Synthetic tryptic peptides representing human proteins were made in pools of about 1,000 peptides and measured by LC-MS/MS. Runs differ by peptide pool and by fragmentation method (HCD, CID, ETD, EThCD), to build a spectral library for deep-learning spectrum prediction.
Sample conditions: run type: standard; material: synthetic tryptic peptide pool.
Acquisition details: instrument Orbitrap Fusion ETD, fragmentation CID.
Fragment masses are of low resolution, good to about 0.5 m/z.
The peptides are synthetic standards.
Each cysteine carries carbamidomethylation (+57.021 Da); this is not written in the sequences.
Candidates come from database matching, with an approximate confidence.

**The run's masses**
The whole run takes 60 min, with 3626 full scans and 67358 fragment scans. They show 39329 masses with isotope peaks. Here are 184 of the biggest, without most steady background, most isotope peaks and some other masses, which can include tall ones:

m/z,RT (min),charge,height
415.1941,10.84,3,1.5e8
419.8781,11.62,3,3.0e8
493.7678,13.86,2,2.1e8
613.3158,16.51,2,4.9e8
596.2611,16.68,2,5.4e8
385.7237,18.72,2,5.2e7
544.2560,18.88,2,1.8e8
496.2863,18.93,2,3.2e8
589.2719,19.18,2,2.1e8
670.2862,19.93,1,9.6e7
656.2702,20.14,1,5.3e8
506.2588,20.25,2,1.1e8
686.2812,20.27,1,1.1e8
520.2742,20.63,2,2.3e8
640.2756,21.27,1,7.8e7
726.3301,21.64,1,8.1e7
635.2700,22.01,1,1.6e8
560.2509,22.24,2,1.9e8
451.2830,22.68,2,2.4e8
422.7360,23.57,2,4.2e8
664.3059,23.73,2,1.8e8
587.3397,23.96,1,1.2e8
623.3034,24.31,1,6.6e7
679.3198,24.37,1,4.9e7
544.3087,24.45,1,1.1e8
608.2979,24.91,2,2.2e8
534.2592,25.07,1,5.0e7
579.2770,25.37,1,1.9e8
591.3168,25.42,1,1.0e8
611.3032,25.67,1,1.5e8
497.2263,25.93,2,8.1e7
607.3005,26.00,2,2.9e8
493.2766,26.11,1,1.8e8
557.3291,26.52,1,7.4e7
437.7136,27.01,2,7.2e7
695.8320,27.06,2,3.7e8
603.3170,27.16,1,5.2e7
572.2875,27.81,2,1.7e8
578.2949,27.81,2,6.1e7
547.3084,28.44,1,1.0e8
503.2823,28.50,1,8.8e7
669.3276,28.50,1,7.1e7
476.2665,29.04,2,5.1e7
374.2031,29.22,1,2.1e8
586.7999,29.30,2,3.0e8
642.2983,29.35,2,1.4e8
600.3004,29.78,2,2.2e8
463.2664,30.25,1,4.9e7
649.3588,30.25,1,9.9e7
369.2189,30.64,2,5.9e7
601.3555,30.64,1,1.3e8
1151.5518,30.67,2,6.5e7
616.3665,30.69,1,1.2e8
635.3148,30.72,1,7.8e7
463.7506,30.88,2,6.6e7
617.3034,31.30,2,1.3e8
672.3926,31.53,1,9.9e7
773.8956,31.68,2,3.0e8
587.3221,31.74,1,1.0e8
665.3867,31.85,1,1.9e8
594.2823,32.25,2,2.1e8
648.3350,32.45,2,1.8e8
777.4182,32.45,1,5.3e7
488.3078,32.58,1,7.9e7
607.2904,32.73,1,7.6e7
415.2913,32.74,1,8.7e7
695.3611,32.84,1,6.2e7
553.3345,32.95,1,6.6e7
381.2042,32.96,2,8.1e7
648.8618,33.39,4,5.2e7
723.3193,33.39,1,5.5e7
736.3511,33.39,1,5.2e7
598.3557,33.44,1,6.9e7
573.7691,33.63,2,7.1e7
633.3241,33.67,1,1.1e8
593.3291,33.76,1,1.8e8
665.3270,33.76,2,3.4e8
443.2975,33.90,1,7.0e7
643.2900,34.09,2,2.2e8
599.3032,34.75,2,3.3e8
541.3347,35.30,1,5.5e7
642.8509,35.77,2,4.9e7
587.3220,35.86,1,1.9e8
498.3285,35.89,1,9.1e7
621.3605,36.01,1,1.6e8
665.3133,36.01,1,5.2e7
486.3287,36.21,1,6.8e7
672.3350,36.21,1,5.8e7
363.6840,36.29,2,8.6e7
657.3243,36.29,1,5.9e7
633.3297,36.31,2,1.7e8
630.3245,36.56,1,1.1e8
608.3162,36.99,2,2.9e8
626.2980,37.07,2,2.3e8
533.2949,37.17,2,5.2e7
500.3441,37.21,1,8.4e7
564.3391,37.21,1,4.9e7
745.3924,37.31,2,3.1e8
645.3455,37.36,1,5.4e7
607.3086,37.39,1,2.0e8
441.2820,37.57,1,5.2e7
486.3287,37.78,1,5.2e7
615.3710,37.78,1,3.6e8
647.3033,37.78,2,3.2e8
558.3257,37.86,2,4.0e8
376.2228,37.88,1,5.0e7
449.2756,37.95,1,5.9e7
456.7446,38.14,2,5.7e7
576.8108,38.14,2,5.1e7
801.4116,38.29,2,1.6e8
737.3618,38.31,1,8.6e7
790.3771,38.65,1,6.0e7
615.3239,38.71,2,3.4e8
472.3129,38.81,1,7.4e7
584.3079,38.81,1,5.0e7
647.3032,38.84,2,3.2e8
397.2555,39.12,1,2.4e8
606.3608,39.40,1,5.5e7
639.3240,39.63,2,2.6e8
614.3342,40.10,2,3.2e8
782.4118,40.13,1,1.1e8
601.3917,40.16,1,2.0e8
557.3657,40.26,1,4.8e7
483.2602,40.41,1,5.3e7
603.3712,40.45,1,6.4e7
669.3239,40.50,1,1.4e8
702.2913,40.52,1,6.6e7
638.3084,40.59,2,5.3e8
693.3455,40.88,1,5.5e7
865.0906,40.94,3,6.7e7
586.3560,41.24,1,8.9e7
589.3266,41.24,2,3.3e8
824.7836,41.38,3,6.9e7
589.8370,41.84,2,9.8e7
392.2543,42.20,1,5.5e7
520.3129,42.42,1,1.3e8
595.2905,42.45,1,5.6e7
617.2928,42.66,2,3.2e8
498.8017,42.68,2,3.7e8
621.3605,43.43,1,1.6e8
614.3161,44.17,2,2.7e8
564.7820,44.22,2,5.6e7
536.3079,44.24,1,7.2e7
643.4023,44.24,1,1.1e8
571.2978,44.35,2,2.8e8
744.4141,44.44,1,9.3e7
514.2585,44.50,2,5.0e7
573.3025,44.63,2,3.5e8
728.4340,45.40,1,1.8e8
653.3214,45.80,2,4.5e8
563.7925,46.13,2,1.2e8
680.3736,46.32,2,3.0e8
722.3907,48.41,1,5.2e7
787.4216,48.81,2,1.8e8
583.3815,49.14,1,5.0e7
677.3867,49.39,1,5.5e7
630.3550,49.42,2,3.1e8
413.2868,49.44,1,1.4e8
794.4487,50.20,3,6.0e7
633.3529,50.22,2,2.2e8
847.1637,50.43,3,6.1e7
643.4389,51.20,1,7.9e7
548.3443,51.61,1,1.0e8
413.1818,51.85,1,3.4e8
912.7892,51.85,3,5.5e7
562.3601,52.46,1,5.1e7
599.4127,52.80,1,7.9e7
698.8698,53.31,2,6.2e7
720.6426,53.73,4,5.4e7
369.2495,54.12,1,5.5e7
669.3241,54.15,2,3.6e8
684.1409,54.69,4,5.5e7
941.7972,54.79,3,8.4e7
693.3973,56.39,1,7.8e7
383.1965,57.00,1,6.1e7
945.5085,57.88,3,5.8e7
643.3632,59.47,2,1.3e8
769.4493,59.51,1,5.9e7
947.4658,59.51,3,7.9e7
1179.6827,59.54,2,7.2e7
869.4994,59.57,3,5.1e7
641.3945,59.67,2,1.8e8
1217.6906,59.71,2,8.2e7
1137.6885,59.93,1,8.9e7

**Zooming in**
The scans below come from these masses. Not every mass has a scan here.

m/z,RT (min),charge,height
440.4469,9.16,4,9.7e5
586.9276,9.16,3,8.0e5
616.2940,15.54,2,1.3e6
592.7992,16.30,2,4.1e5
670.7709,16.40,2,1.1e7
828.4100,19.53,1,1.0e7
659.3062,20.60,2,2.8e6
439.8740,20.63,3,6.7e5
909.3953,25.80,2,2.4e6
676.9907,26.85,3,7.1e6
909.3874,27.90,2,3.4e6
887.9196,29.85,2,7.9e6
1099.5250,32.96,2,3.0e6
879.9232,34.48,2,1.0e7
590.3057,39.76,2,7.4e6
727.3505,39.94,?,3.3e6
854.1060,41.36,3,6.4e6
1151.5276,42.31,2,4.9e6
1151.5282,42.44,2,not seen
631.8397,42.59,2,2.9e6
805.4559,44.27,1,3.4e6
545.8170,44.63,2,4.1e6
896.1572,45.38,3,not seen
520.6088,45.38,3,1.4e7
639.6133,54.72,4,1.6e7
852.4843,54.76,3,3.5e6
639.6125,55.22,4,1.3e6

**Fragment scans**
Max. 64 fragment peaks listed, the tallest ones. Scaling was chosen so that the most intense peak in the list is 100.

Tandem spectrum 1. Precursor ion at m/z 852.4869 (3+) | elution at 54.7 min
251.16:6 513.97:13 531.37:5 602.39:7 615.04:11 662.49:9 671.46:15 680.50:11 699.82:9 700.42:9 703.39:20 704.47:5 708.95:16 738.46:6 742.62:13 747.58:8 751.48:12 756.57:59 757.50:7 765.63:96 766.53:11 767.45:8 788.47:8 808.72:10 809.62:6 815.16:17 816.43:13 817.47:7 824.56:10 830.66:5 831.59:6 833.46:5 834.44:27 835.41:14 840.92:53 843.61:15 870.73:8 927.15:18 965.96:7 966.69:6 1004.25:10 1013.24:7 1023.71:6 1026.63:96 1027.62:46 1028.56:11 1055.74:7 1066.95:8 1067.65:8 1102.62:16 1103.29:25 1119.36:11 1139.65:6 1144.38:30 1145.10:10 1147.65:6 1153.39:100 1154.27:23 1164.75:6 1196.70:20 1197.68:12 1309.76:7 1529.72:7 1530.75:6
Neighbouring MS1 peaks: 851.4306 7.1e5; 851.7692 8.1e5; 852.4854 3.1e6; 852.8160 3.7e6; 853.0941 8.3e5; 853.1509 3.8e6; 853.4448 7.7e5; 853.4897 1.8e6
Putative IDs:
1. LHTASDLLGNHSLGLPLITALVGSR: probable
Marked peaks: 251.16 -> b2; 513.97 -> y10(2+); 531.37 -> y5; 602.39 -> y6; 615.04 -> b12-H2O(2+); 671.46 -> b13-H2O(2+); 680.50 -> b13(2+); 699.82 -> b14-H2O(2+); 703.39 -> y7; 704.47 -> y7 isotope; 708.95 -> b14(2+); 738.46 -> b7; 756.57 -> b15-H2O(2+); 765.63 -> b15(2+) or b23(3+); 816.43 -> y8; 817.47 -> y8 isotope; 824.56 -> y16(2+); 833.46 -> b8-H2O; 870.73 -> b17(2+); 927.15 -> b18(2+); 965.96 -> y19(2+); 1004.25 -> b20-H2O(2+); 1013.24 -> b20(2+); 1023.71 -> y20(2+); 1026.63 -> y10; 1027.62 -> y10 isotope; 1066.95 -> y21(2+); 1102.62 -> y22(2+); 1119.36 -> b22(2+); 1139.65 -> y11; 1144.38 -> y23-H2O(2+); 1147.65 -> b23(2+); 1153.39 -> y23(2+); 1196.70 -> y12; 1197.68 -> y12 isotope; 1309.76 -> y13; 1529.72 -> b15; 1530.75 -> b15 isotope

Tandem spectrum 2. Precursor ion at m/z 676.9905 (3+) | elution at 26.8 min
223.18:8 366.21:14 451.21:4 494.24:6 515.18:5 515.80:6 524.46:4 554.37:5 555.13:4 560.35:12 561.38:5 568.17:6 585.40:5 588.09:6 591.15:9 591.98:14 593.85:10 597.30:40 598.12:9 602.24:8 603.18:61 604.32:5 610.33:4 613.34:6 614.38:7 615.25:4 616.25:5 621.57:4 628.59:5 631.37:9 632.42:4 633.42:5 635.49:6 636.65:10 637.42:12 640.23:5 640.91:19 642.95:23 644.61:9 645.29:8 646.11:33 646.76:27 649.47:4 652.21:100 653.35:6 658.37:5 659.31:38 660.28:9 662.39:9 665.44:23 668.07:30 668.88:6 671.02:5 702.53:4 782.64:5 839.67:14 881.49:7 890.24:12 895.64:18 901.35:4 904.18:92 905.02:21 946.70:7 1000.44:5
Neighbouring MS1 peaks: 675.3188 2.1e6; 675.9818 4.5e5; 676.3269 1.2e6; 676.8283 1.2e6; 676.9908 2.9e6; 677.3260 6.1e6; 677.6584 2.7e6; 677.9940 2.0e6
Putative IDs:
1. HLIIHTGEKPYNCNEFG: confident
Marked peaks: 223.18 -> y2 or a2; 451.21 -> b8(2+); 593.85 -> y15(3+); 603.18 -> b15(3+); 614.38 -> b5; 631.37 -> y16(3+); 645.29 -> b11(2+); 652.21 -> b16(3+); 702.53 -> b12(2+); 839.67 -> b14(2+); 890.24 -> y15(2+); 901.35 -> b8; 904.18 -> b15(2+); 946.70 -> y16(2+); 1000.44 -> y8

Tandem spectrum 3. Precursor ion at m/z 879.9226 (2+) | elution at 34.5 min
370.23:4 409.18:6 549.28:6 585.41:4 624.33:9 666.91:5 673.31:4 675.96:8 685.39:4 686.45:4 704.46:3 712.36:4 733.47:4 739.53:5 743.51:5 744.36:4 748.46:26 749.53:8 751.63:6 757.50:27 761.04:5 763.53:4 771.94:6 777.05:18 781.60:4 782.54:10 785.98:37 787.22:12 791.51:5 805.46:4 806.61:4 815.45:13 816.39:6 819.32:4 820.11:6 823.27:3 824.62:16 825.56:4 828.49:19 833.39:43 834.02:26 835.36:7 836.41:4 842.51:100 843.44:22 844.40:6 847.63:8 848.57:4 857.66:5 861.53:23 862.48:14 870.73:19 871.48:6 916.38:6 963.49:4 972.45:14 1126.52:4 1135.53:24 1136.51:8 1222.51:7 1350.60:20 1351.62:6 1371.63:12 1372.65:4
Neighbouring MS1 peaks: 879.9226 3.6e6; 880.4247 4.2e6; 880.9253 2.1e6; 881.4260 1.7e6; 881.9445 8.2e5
Putative IDs:
1. GTTGAPKMVEYSQYGLG: confident
Marked peaks: 370.23 -> b5-H2O; 409.18 -> y4; 585.41 -> a7; 624.33 -> y6; 675.96 -> b13(2+); 744.36 -> b8; 748.46 -> b14-H2O(2+); 757.50 -> b14(2+); 785.98 -> b15(2+); 815.45 -> a9; 833.39 -> b16-H2O(2+); 842.51 -> b16(2+) or y16-H2O(2+); 843.44 -> b9; 844.40 -> b9 isotope; 870.73 -> precursor-H2O(2+); 916.38 -> y8; 972.45 -> b10; 1135.53 -> b11; 1136.51 -> b11 isotope; 1222.51 -> b12; 1350.60 -> b13; 1351.62 -> b13 isotope; 1371.63 -> y12; 1372.65 -> y12 isotope

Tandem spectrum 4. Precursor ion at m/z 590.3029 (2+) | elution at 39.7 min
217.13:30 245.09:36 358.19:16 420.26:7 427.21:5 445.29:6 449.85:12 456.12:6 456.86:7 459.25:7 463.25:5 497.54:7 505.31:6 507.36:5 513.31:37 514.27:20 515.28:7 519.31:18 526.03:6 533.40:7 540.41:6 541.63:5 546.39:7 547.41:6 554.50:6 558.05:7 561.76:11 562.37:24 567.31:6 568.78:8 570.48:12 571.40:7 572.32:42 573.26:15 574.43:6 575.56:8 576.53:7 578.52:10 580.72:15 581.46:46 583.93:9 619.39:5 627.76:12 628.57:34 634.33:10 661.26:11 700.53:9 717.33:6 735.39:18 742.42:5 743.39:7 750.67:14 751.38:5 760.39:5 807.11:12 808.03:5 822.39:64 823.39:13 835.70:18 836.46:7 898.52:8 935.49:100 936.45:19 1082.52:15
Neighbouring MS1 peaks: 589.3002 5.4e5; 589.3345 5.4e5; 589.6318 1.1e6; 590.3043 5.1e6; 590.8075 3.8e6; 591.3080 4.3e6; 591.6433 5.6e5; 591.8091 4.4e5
Putative IDs:
1. PFLSTDVWSK: probable
Marked peaks: 217.13 -> a2; 245.09 -> b2; 358.19 -> b3; 420.26 -> y3; 427.21 -> b4-H2O; 445.29 -> b4; 519.31 -> y4; 546.39 -> b5; 581.46 -> precursor-H2O(2+); 634.33 -> y5; 661.26 -> b6; 717.33 -> y6-H2O; 735.39 -> y6; 742.42 -> b7-H2O; 760.39 -> b7; 822.39 -> y7; 823.39 -> y7 isotope; 935.49 -> y8; 936.45 -> y8 isotope; 1082.52 -> y9

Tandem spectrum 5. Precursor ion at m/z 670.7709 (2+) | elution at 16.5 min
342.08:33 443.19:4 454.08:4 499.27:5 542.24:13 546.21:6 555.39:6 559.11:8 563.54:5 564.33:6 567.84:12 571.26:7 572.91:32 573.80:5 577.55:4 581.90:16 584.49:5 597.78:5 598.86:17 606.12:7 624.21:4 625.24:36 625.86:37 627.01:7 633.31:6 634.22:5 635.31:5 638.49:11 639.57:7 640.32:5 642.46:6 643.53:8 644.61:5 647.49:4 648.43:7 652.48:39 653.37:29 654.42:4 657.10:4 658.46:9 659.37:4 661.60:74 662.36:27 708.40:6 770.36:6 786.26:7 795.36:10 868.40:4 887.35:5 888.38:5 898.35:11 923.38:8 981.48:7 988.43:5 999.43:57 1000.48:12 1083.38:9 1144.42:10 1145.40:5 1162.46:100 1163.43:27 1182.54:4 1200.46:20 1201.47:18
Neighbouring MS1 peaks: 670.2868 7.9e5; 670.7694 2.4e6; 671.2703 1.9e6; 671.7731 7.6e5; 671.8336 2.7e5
Putative IDs:
1. GSLCQSHQTYC: confident
Marked peaks: 342.08 -> y2; 443.19 -> y3; 542.24 -> y8(2+); 546.21 -> b5; 571.26 -> y4; 581.90 -> b10(2+); 598.86 -> y9(2+); 633.31 -> b6; 661.60 -> precursor-H2O(2+); 708.40 -> y5; 770.36 -> b7; 795.36 -> y6; 898.35 -> b8; 923.38 -> y7; 981.48 -> b9-H2O; 999.43 -> b9; 1000.48 -> b9 isotope; 1083.38 -> y8; 1144.42 -> b10-H2O; 1162.46 -> b10; 1163.43 -> b10 isotope

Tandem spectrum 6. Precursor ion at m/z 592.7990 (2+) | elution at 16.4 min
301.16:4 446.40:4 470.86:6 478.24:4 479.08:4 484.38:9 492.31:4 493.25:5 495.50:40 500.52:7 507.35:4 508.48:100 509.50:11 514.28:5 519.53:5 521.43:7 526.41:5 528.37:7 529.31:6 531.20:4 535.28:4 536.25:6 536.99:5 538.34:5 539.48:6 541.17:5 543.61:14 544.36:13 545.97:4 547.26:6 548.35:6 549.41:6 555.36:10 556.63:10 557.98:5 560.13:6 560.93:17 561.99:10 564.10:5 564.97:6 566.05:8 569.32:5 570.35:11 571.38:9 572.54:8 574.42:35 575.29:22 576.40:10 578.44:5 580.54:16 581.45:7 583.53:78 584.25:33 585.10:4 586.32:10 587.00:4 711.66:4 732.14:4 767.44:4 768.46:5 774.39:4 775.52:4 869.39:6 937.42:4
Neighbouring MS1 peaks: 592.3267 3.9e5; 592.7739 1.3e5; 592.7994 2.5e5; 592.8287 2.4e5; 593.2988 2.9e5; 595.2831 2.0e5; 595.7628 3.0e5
Putative IDs:
1. DEATGNIHVTK: probable
Marked peaks: 484.38 -> y4; 570.35 -> b6-H2O; 583.53 -> precursor-H2O(2+); 768.46 -> y7; 869.39 -> y8; 937.42 -> b9

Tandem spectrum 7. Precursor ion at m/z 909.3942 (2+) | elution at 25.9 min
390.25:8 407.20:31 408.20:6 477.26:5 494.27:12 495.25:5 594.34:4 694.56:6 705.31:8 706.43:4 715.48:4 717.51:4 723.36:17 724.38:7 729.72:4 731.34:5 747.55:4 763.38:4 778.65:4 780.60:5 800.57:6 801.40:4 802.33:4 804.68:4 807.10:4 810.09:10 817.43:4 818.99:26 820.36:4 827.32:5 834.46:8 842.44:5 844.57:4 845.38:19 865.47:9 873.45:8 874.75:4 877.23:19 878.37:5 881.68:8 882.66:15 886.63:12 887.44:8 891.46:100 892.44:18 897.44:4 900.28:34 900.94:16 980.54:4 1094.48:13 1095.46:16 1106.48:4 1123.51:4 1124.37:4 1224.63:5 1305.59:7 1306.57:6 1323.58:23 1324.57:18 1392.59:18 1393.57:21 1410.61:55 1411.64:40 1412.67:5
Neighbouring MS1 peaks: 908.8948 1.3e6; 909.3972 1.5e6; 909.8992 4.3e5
Putative IDs:
1. EEHPTEPSSESLSPEY: probable
Marked peaks: 390.25 -> y3-H2O; 477.26 -> y4-H2O; 594.34 -> b5; 705.31 -> b6-H2O; 706.43 -> b6-H2O isotope; 723.36 -> b6; 724.38 -> b6 isotope; 818.99 -> b15(2+); 820.36 -> b7; 900.28 -> precursor-H2O(2+); 980.54 -> y9-H2O; 1095.46 -> y10; 1123.51 -> b10; 1224.63 -> y11; 1305.59 -> b12-H2O; 1306.57 -> b12-H2O isotope; 1323.58 -> b12; 1324.57 -> b12 isotope; 1392.59 -> b13-H2O; 1410.61 -> b13; 1411.64 -> b13 isotope

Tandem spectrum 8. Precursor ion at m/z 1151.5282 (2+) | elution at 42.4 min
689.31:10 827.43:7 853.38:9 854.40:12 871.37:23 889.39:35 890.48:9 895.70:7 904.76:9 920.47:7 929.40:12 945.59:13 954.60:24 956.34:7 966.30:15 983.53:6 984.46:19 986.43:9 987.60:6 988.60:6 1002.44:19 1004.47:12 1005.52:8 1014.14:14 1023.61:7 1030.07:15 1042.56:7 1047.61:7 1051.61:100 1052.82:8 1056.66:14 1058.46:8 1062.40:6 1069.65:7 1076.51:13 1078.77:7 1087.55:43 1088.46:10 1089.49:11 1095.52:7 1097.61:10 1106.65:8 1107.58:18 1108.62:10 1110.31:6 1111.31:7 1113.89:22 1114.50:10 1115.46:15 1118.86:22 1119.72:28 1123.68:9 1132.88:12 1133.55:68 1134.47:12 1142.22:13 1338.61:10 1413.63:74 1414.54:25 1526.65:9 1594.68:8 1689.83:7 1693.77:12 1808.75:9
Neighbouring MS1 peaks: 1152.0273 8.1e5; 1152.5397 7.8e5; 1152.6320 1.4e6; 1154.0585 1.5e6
Putative IDs:
1. VTPEGEYIPLDHQDVDVGFDG: confident
Marked peaks: 871.37 -> b8-H2O; 889.39 -> b8; 890.48 -> b8 isotope; 954.60 -> b17(2+); 986.43 -> b9; 987.60 -> b9 isotope; 1042.56 -> y19-H2O(2+); 1051.61 -> y19(2+); 1056.66 -> b19(2+); 1413.63 -> y13; 1414.54 -> y13 isotope; 1526.65 -> y14; 1594.68 -> b14; 1689.83 -> y15; 1693.77 -> b15; 1808.75 -> b16

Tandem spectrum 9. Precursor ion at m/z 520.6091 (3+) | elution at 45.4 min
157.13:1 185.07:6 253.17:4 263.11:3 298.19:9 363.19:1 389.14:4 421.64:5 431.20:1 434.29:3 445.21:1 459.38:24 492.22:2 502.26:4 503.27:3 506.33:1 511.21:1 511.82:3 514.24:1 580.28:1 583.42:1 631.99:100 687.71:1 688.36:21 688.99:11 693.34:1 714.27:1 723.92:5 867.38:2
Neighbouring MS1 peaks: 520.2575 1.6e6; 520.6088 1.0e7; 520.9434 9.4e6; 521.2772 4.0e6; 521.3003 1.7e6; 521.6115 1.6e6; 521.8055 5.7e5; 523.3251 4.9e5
Putative IDs:
1. LALPGAGIPFWSHHG: probable
Marked peaks: 185.07 -> b2; 298.19 -> b3; 389.14 -> y11(3+); 421.64 -> y12(3+); 459.38 -> y13(3+); 580.28 -> b7; 631.99 -> y12(2+); 688.36 -> y13(2+); 693.34 -> b8; 723.92 -> y14(2+); 867.38 -> y7

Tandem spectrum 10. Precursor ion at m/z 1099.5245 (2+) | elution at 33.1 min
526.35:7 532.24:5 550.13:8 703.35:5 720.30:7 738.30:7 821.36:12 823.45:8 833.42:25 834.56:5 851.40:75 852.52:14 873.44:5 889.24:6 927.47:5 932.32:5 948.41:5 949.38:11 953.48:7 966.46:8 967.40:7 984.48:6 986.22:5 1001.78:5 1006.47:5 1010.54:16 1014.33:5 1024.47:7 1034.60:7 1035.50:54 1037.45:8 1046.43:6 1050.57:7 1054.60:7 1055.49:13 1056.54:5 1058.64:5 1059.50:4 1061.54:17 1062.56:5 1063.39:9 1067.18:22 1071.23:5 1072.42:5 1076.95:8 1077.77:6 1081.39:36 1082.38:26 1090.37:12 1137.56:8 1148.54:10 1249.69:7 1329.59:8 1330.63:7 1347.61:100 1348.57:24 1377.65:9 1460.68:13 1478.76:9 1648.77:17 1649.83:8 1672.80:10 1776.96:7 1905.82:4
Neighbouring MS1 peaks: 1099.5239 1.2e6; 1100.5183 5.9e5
Putative IDs:
1. ISHTSPDIPLSTQTGIQENC: confident
Marked peaks: 526.35 -> b5; 532.24 -> y4-H2O; 550.13 -> y4; 703.35 -> y6-NH3; 738.30 -> b7; 821.36 -> y7; 823.45 -> a8; 833.42 -> b8-H2O; 834.56 -> b8-H2O isotope; 851.40 -> b8; 852.52 -> b8 isotope; 932.32 -> y8-NH3; 948.41 -> b9; 949.38 -> y8; 953.48 -> b18(2+); 1010.54 -> b19(2+); 1050.57 -> y9; 1061.54 -> b10; 1062.56 -> b10 isotope; 1090.37 -> precursor-H2O(2+); 1137.56 -> y10; 1148.54 -> b11; 1249.69 -> b12; 1329.59 -> y12-H2O; 1347.61 -> y12; 1348.57 -> y12 isotope; 1377.65 -> b13; 1460.68 -> y13; 1478.76 -> b14; 1648.77 -> b16; 1649.83 -> b16 isotope; 1672.80 -> y15; 1776.96 -> b17; 1905.82 -> b18

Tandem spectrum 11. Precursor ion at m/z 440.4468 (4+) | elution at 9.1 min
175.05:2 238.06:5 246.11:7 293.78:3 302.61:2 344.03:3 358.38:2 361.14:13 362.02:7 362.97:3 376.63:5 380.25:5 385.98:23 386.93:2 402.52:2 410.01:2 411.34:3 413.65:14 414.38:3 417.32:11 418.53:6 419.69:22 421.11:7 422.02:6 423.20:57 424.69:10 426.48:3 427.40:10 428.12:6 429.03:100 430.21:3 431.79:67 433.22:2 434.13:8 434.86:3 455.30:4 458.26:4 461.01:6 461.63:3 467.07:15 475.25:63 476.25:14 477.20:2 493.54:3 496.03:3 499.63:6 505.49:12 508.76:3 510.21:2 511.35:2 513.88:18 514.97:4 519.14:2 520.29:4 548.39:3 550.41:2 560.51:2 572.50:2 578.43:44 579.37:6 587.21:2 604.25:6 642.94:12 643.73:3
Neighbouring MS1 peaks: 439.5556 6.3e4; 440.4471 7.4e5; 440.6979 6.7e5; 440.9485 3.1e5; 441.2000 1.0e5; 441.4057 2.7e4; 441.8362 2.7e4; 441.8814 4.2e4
Putative IDs:
1. PYHKPDSSNEENDAR: confident
Marked peaks: 246.11 -> y2; 361.14 -> y3; 385.98 -> b10(3+); 413.65 -> b7(2+); 429.03 -> b11(3+); 467.07 -> b12(3+); 475.25 -> y4; 476.25 -> y4 isotope; 505.49 -> b13(3+) or b9-NH3(2+); 513.88 -> b9(2+); 578.43 -> b10(2+); 604.25 -> y5; 642.94 -> b11(2+)

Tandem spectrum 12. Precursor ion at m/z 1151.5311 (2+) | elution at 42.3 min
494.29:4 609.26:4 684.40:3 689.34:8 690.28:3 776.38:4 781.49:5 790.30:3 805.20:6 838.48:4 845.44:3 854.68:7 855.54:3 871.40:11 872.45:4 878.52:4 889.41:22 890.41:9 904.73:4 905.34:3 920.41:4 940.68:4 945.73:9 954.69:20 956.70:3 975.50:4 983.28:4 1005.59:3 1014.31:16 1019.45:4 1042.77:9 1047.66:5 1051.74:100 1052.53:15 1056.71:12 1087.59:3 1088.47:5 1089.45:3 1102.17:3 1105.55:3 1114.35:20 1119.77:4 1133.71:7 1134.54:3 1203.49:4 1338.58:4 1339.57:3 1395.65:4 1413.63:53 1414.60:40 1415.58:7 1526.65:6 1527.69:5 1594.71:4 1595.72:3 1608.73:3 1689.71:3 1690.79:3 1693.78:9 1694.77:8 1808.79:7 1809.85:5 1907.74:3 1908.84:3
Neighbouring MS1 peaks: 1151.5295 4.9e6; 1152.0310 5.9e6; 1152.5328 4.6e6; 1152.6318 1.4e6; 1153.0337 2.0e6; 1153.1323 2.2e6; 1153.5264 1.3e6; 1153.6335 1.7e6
Same precursor as scan 8 and at about the same time. The peaks in common include scan 8's b15, b16, b17(2+), b19(2+), y13, y14, y15 and y19(2+).
Putative IDs:
1. VTPEGEYIPLDHQDVDVGFDG: confident
Marked peaks: 494.29 -> y5; 609.26 -> y6; 776.38 -> b7; 845.44 -> y15(2+); 871.40 -> b8-H2O; 872.45 -> b8-H2O isotope; 889.41 -> b8; 890.41 -> b8 isotope; 954.69 -> b17(2+); 1051.74 -> y19(2+); 1056.71 -> b19(2+); 1088.47 -> y10; 1089.45 -> y10 isotope; 1102.17 -> y20(2+); 1114.35 -> b20(2+); 1203.49 -> y11; 1395.65 -> y13-H2O; 1413.63 -> y13; 1414.60 -> y13 isotope; 1526.65 -> y14; 1527.69 -> y14 isotope; 1594.71 -> b14; 1595.72 -> b14 isotope; 1689.71 -> y15; 1690.79 -> y15 isotope; 1693.78 -> b15; 1694.77 -> b15 isotope; 1808.79 -> b16; 1809.85 -> b16 isotope; 1907.74 -> b17; 1908.84 -> b17 isotope

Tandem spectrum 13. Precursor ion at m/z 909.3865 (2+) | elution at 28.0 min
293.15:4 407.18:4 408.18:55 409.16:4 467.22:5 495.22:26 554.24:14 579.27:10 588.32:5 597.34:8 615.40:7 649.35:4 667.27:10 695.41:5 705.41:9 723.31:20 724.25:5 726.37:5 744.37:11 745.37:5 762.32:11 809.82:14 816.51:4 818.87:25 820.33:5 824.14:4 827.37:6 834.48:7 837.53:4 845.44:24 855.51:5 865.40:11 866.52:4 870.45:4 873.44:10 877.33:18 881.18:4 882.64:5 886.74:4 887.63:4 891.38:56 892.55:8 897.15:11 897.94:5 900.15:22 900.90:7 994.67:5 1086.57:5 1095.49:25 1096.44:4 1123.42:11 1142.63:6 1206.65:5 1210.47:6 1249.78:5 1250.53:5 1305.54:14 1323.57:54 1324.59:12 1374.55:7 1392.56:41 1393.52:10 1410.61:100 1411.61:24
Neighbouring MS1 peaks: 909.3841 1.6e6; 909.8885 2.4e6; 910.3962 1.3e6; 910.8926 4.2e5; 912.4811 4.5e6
The same precursor as scan 7, but 2 min later. The peaks in common include that scan's b6, b7, b10, b12, b13, b15(2+) and y10.
Putative IDs:
1. EEHPTEPSSESLSPEY: confident
Marked peaks: 293.15 -> y2-H2O; 408.18 -> y3; 409.16 -> y3 isotope; 495.22 -> y4; 695.41 -> y6; 705.41 -> b6-H2O; 723.31 -> b6; 724.25 -> b6 isotope; 818.87 -> b15(2+); 820.33 -> b7; 900.15 -> precursor-H2O(2+); 1095.49 -> y10; 1096.44 -> y10 isotope; 1123.42 -> b10; 1206.65 -> y11-H2O; 1210.47 -> b11; 1305.54 -> b12-H2O; 1323.57 -> b12; 1324.59 -> b12 isotope; 1392.56 -> b13-H2O; 1393.52 -> b13-H2O isotope; 1410.61 -> b13; 1411.61 -> b13 isotope

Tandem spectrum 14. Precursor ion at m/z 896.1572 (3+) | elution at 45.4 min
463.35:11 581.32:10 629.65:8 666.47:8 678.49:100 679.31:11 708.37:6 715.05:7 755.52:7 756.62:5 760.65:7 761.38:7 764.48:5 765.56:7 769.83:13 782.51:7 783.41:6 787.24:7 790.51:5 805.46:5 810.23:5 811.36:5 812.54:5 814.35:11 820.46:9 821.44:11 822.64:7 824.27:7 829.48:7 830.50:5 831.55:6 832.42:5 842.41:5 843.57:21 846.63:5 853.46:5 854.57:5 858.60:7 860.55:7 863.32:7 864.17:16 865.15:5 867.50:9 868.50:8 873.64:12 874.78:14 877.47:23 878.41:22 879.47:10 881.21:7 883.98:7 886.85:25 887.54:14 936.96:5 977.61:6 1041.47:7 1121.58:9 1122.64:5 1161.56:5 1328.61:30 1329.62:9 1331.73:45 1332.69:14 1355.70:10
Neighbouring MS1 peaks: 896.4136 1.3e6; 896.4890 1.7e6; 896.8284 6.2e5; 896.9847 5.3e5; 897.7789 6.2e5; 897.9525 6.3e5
Putative IDs:
1. LNERAETPPLPIPPPPPDIQPLER: probable
Marked peaks: 581.32 -> y10(2+); 666.47 -> b12(2+); 678.49 -> y12(2+); 715.05 -> b13(2+); 755.52 -> y6; 814.35 -> b7; 820.46 -> y22(3+); 853.46 -> y7-NH3; 860.55 -> b16(2+); 936.96 -> y17(2+); 1121.58 -> b10; 1122.64 -> b10 isotope; 1161.56 -> y10; 1331.73 -> b12; 1332.69 -> b12 isotope; 1355.70 -> y12

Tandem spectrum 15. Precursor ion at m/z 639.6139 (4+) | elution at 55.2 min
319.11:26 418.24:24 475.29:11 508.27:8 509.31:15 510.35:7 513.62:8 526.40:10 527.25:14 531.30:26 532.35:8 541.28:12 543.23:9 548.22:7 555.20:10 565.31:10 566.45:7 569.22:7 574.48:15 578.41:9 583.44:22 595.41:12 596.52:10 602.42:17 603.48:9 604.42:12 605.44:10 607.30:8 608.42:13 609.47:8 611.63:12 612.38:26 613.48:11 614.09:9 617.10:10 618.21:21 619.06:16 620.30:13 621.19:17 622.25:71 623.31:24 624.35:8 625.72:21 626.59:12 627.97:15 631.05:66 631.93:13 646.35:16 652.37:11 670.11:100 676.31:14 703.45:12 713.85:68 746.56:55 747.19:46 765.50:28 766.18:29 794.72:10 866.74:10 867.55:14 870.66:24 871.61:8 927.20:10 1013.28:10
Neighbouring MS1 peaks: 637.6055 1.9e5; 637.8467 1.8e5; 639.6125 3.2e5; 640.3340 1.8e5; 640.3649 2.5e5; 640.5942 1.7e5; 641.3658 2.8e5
The same neutral mass as scan 1, at another charge. Recurring here: scan 1's b17(2+), b18(2+), b20(2+), y5, y6 and y7.
Putative IDs:
1. LHTASDLLGNHSLGLPLITALVGSR: confident
Marked peaks: 319.11 -> y3; 418.24 -> y4; 531.30 -> y5; 532.35 -> y5 isotope; 569.22 -> y17(3+); 602.42 -> y6; 603.48 -> y6 isotope; 607.30 -> b6-H2O; 703.45 -> y7; 713.85 -> b21(3+); 746.56 -> b22(3+); 765.50 -> b15(2+) or b23(3+); 870.66 -> b17(2+); 927.20 -> b18(2+); 1013.28 -> b20(2+)

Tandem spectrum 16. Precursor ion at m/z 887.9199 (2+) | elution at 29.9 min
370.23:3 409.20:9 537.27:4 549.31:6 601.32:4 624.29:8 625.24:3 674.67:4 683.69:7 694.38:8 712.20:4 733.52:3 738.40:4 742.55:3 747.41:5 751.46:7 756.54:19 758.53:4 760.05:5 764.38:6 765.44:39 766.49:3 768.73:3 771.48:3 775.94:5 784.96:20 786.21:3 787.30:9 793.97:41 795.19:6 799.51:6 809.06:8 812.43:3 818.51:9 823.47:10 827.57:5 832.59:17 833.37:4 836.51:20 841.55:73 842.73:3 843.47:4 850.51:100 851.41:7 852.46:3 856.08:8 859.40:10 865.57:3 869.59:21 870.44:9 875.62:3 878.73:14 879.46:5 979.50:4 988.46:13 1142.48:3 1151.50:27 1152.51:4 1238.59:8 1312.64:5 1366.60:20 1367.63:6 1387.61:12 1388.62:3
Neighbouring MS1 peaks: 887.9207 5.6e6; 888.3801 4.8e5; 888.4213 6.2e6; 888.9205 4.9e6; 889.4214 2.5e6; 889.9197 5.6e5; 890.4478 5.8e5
Relative to scan 3, the neutral mass is about 15.99 Da heavier. The peaks in common include that scan's y4 and y6. Moved by the same mass: that scan's b9 to 859.40, b10 to 988.46, b11 to 1151.50, b12 to 1238.59, b13 to 1366.60.
Putative IDs:
1. GTTGAPKM(ox)VEYSQYGLG: confident
Marked peaks: 370.23 -> b5-H2O; 409.20 -> y4; 537.27 -> y5; 624.29 -> y6; 625.24 -> y6 isotope; 694.38 -> y12(2+); 758.53 -> y14(2+); 765.44 -> b14(2+); 784.96 -> b15-H2O(2+); 787.30 -> y7; 793.97 -> b15(2+); 809.06 -> y15(2+); 841.55 -> b16-H2O(2+) or b9-H2O; 850.51 -> b16(2+) or y16-H2O(2+); 859.40 -> b9; 878.73 -> precursor-H2O(2+); 988.46 -> b10; 1151.50 -> b11; 1152.51 -> b11 isotope; 1238.59 -> b12; 1366.60 -> b13; 1367.63 -> b13 isotope; 1387.61 -> y12; 1388.62 -> y12 isotope

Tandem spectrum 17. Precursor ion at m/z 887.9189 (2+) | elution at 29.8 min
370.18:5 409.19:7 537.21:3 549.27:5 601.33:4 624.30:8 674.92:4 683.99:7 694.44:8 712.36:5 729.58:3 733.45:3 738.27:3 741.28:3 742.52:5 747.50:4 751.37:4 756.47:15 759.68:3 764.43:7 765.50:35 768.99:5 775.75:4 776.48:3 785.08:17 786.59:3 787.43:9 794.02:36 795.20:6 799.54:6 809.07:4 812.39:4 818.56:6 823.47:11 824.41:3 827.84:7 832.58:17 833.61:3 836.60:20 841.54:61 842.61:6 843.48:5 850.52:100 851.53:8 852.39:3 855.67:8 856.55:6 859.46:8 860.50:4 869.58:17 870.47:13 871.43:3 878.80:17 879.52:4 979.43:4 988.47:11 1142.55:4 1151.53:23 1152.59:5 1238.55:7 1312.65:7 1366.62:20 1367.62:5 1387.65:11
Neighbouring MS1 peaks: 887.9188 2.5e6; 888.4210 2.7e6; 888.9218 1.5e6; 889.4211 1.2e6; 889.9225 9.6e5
Same precursor as scan 16 and at about the same time. Shared peaks include that scan's b15(2+), y4, y5, y6, y7, y12, y12(2+) and y15(2+).
Putative IDs:
1. GTTGAPKM(ox)VEYSQYGLG: confident
Marked peaks: 370.18 -> b5-H2O; 409.19 -> y4; 537.21 -> y5; 624.30 -> y6; 694.44 -> y12(2+); 756.47 -> b14-H2O(2+); 765.50 -> b14(2+); 787.43 -> y7; 794.02 -> b15(2+); 809.07 -> y15(2+); 841.54 -> b16-H2O(2+) or b9-H2O; 850.52 -> b16(2+) or y16-H2O(2+); 859.46 -> b9; 860.50 -> b9 isotope; 878.80 -> precursor-H2O(2+); 988.47 -> b10; 1151.53 -> b11; 1152.59 -> b11 isotope; 1238.55 -> b12; 1366.62 -> b13; 1367.62 -> b13 isotope; 1387.65 -> y12

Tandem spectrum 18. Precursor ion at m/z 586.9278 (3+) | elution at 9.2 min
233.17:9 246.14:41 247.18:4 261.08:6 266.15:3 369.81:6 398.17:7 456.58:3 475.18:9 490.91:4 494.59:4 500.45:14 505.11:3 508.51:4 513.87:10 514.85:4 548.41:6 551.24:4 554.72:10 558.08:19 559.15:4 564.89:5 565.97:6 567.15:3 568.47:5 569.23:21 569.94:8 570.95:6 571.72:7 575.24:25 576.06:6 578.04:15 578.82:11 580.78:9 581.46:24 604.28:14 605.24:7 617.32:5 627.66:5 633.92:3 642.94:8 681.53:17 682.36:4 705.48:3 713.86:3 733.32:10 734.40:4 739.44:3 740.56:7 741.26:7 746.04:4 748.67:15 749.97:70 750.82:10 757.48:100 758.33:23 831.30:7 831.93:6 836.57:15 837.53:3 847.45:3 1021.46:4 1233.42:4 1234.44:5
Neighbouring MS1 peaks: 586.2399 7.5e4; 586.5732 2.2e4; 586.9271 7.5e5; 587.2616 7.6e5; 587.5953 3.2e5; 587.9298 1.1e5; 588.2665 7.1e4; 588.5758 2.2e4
The same neutral mass as scan 11, in a different charge state and at about the same time. Shared peaks include that scan's b9(2+), b10(2+), b11(2+), y2, y4 and y5.
Putative IDs:
1. PYHKPDSSNEENDAR: confident
Marked peaks: 233.17 -> a2; 246.14 -> y2; 261.08 -> b2; 369.81 -> b6(2+); 398.17 -> b3; 475.18 -> y4; 500.45 -> y13(3+); 513.87 -> b9(2+); 554.72 -> y14(3+); 578.04 -> b10(2+); 604.28 -> y5; 617.32 -> y11(2+); 642.94 -> b11(2+); 681.53 -> y12(2+); 733.32 -> y6; 734.40 -> y6 isotope; 748.67 -> b13-H2O(2+) or b13-NH3(2+); 749.97 -> y13(2+); 757.48 -> b13(2+); 831.30 -> y14(2+); 847.45 -> y7; 1021.46 -> y9; 1233.42 -> y11

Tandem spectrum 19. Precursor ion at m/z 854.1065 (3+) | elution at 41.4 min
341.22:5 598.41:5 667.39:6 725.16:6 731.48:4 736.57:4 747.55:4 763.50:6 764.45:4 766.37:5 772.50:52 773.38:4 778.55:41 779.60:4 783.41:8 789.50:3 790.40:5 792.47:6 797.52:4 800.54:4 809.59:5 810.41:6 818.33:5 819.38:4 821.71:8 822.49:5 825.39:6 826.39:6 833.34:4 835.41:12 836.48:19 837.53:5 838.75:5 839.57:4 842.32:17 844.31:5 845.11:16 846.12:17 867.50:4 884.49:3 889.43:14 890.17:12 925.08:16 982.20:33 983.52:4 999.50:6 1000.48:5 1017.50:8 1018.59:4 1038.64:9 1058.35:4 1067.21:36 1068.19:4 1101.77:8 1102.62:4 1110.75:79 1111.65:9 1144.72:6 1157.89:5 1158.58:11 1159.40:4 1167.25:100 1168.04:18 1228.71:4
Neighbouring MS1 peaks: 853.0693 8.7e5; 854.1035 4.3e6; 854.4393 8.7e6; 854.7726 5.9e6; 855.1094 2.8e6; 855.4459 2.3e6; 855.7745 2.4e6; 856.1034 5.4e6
Putative IDs:
1. NILSGLNASFPLHNNTGSSTVTTSK: confident
Marked peaks: 341.22 -> b3; 598.41 -> b6; 667.39 -> y13(2+); 766.37 -> b8-NH3; 772.50 -> y15(2+); 778.55 -> y23(3+); 783.41 -> b8; 792.47 -> y8-H2O; 810.41 -> y8; 846.12 -> y16(2+); 867.50 -> y9; 889.43 -> y17(2+); 925.08 -> y18(2+); 982.20 -> y19(2+); 999.50 -> b10-H2O; 1017.50 -> b10; 1018.59 -> b10 isotope; 1038.64 -> y20(2+); 1067.21 -> y21(2+); 1101.77 -> y22-H2O(2+); 1110.75 -> y22(2+); 1158.58 -> y23-NH3(2+) or y23-H2O(2+); 1167.25 -> y23(2+)

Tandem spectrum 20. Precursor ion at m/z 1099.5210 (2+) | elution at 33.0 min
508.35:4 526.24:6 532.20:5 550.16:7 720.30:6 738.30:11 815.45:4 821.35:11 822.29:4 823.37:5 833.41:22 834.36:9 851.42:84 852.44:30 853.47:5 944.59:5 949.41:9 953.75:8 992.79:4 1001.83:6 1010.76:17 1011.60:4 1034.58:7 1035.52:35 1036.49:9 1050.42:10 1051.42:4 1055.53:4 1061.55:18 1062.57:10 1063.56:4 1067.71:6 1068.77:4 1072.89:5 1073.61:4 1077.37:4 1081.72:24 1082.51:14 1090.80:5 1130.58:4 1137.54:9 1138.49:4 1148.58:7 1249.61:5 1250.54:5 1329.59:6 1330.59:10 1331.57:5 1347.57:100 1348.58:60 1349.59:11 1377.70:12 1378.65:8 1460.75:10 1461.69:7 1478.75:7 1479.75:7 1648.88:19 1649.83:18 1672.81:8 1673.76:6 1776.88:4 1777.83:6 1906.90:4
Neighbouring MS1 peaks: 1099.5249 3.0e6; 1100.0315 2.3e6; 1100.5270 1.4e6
Same precursor as scan 10 and at about the same time. Recurring here: scan 10's y4, y7, y8, y9, y10, y12, y13 and y15.
Putative IDs:
1. ISHTSPDIPLSTQTGIQENC: confident
Marked peaks: 508.35 -> b5-H2O; 526.24 -> b5; 532.20 -> y4-H2O; 550.16 -> y4; 738.30 -> b7; 821.35 -> y7; 822.29 -> y7 isotope; 823.37 -> a8; 833.41 -> b8-H2O; 834.36 -> b8-H2O isotope; 851.42 -> b8; 852.44 -> b8 isotope; 949.41 -> y8; 1010.76 -> b19(2+); 1050.42 -> y9; 1051.42 -> y9 isotope; 1061.55 -> b10; 1062.57 -> b10 isotope; 1130.58 -> b11-H2O; 1137.54 -> y10; 1138.49 -> y10 isotope; 1148.58 -> b11; 1249.61 -> b12; 1329.59 -> y12-H2O; 1330.59 -> y12-NH3; 1331.57 -> y12-NH3 isotope; 1347.57 -> y12; 1348.58 -> y12 isotope; 1377.70 -> b13; 1378.65 -> b13 isotope; 1460.75 -> y13; 1478.75 -> b14; 1479.75 -> b14 isotope; 1648.88 -> b16; 1649.83 -> b16 isotope; 1672.81 -> y15; 1673.76 -> y15 isotope; 1776.88 -> b17

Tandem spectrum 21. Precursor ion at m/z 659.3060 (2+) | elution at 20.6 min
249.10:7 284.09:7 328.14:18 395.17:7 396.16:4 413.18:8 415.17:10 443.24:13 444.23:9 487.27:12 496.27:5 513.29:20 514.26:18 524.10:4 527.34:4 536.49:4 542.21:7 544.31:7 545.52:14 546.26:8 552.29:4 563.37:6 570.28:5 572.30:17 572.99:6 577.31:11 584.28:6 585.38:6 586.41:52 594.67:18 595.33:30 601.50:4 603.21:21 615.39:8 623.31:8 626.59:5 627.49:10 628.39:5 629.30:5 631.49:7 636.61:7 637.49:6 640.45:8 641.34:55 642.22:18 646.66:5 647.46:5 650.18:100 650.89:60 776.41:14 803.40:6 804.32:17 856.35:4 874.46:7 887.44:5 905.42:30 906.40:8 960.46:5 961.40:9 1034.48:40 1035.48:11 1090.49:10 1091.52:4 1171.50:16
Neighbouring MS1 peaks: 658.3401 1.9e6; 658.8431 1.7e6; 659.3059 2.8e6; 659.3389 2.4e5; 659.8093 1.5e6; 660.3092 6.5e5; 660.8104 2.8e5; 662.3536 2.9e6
Putative IDs:
1. ERLDYVEEHQ: confident
Marked peaks: 284.09 -> y2; 395.17 -> y3-H2O; 413.18 -> y3; 496.27 -> b4-H2O; 514.26 -> b4; 542.21 -> y4; 586.41 -> b9(2+); 623.31 -> y5-H2O; 641.34 -> y5; 642.22 -> y5 isotope; 650.18 -> precursor-H2O(2+); 776.41 -> b6; 804.32 -> y6; 887.44 -> b7-H2O; 905.42 -> b7; 906.40 -> b7 isotope; 1034.48 -> b8; 1035.48 -> b8 isotope; 1171.50 -> b9

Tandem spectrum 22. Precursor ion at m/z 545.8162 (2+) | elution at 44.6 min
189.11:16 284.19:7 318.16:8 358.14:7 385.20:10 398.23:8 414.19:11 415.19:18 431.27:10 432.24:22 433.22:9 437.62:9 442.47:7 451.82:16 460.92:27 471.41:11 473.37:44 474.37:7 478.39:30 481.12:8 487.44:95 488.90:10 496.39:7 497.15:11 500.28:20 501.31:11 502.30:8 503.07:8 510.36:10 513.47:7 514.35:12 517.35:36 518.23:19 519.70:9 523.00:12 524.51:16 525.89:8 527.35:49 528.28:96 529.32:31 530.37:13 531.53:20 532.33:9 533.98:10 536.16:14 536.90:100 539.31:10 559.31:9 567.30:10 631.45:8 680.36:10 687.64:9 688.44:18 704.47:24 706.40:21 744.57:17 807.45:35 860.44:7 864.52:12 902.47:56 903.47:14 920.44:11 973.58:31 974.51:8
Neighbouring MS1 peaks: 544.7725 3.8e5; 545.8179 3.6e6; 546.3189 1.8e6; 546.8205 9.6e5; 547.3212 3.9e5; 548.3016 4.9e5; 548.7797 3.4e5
Putative IDs:
1. GLLTFRDVAV: confident
Marked peaks: 189.11 -> y2; 284.19 -> b3; 385.20 -> b4 or y4-H2O; 460.92 -> y8(2+); 487.44 -> b9(2+); 514.35 -> b5-H2O; 517.35 -> y9(2+); 536.90 -> precursor-H2O(2+); 559.31 -> y5; 688.44 -> b6; 706.40 -> y6; 807.45 -> y7; 902.47 -> b8; 920.44 -> y8; 973.58 -> b9; 974.51 -> b9 isotope

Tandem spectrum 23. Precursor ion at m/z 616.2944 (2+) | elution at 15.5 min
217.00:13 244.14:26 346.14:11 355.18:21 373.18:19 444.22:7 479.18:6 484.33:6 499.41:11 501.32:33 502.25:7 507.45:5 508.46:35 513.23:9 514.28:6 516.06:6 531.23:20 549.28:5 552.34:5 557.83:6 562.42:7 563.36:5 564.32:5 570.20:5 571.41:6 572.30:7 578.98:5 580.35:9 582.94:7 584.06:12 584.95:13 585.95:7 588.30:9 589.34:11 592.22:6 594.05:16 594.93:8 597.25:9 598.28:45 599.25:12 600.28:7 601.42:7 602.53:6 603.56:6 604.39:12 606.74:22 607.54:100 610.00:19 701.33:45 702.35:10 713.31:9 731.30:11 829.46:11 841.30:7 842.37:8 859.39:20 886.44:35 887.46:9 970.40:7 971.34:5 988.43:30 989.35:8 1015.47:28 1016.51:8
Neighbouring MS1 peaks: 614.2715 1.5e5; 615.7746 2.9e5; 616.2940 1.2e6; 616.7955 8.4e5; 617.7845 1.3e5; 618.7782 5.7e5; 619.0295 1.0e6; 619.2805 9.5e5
Putative IDs:
1. SEEGQSIQEPK: confident
Marked peaks: 217.00 -> b2; 244.14 -> y2; 346.14 -> b3; 355.18 -> y3-H2O; 373.18 -> y3; 499.41 -> y9-H2O(2+); 501.32 -> y4; 502.25 -> y4 isotope; 508.46 -> y9(2+); 513.23 -> b5-H2O; 531.23 -> b5; 607.54 -> precursor-H2O(2+); 701.33 -> y6; 702.35 -> y6 isotope; 713.31 -> b7-H2O; 731.30 -> b7; 829.46 -> y7; 841.30 -> b8-H2O; 842.37 -> b8-NH3; 859.39 -> b8; 886.44 -> y8; 887.46 -> y8 isotope; 970.40 -> b9-H2O; 988.43 -> b9; 989.35 -> b9 isotope; 1015.47 -> y9; 1016.51 -> y9 isotope

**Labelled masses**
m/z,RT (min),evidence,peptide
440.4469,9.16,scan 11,PYHKPDSSNEENDAR
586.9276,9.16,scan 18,PYHKPDSSNEENDAR
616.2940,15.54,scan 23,SEEGQSIQEPK
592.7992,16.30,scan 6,DEATGNIHVTK
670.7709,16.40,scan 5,GSLCQSHQTYC
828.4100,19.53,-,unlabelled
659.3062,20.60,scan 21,ERLDYVEEHQ
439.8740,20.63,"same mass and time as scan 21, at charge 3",ERLDYVEEHQ
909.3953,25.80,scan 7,EEHPTEPSSESLSPEY
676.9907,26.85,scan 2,HLIIHTGEKPYNCNEFG
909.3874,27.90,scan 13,EEHPTEPSSESLSPEY
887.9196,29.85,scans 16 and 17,GTTGAPKM(ox)VEYSQYGLG
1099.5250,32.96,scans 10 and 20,ISHTSPDIPLSTQTGIQENC
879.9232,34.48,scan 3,GTTGAPKMVEYSQYGLG
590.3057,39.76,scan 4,PFLSTDVWSK
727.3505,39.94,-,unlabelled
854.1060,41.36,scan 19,NILSGLNASFPLHNNTGSSTVTTSK
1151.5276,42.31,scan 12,VTPEGEYIPLDHQDVDVGFDG
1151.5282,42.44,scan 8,VTPEGEYIPLDHQDVDVGFDG
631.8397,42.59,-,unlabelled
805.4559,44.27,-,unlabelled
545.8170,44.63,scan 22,GLLTFRDVAV
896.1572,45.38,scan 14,LNERAETPPLPIPPPPPDIQPLER
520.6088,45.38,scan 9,LALPGAGIPFWSHHG
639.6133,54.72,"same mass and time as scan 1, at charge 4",LHTASDLLGNHSLGLPLITALVGSR
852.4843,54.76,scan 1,LHTASDLLGNHSLGLPLITALVGSR
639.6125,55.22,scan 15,LHTASDLLGNHSLGLPLITALVGSR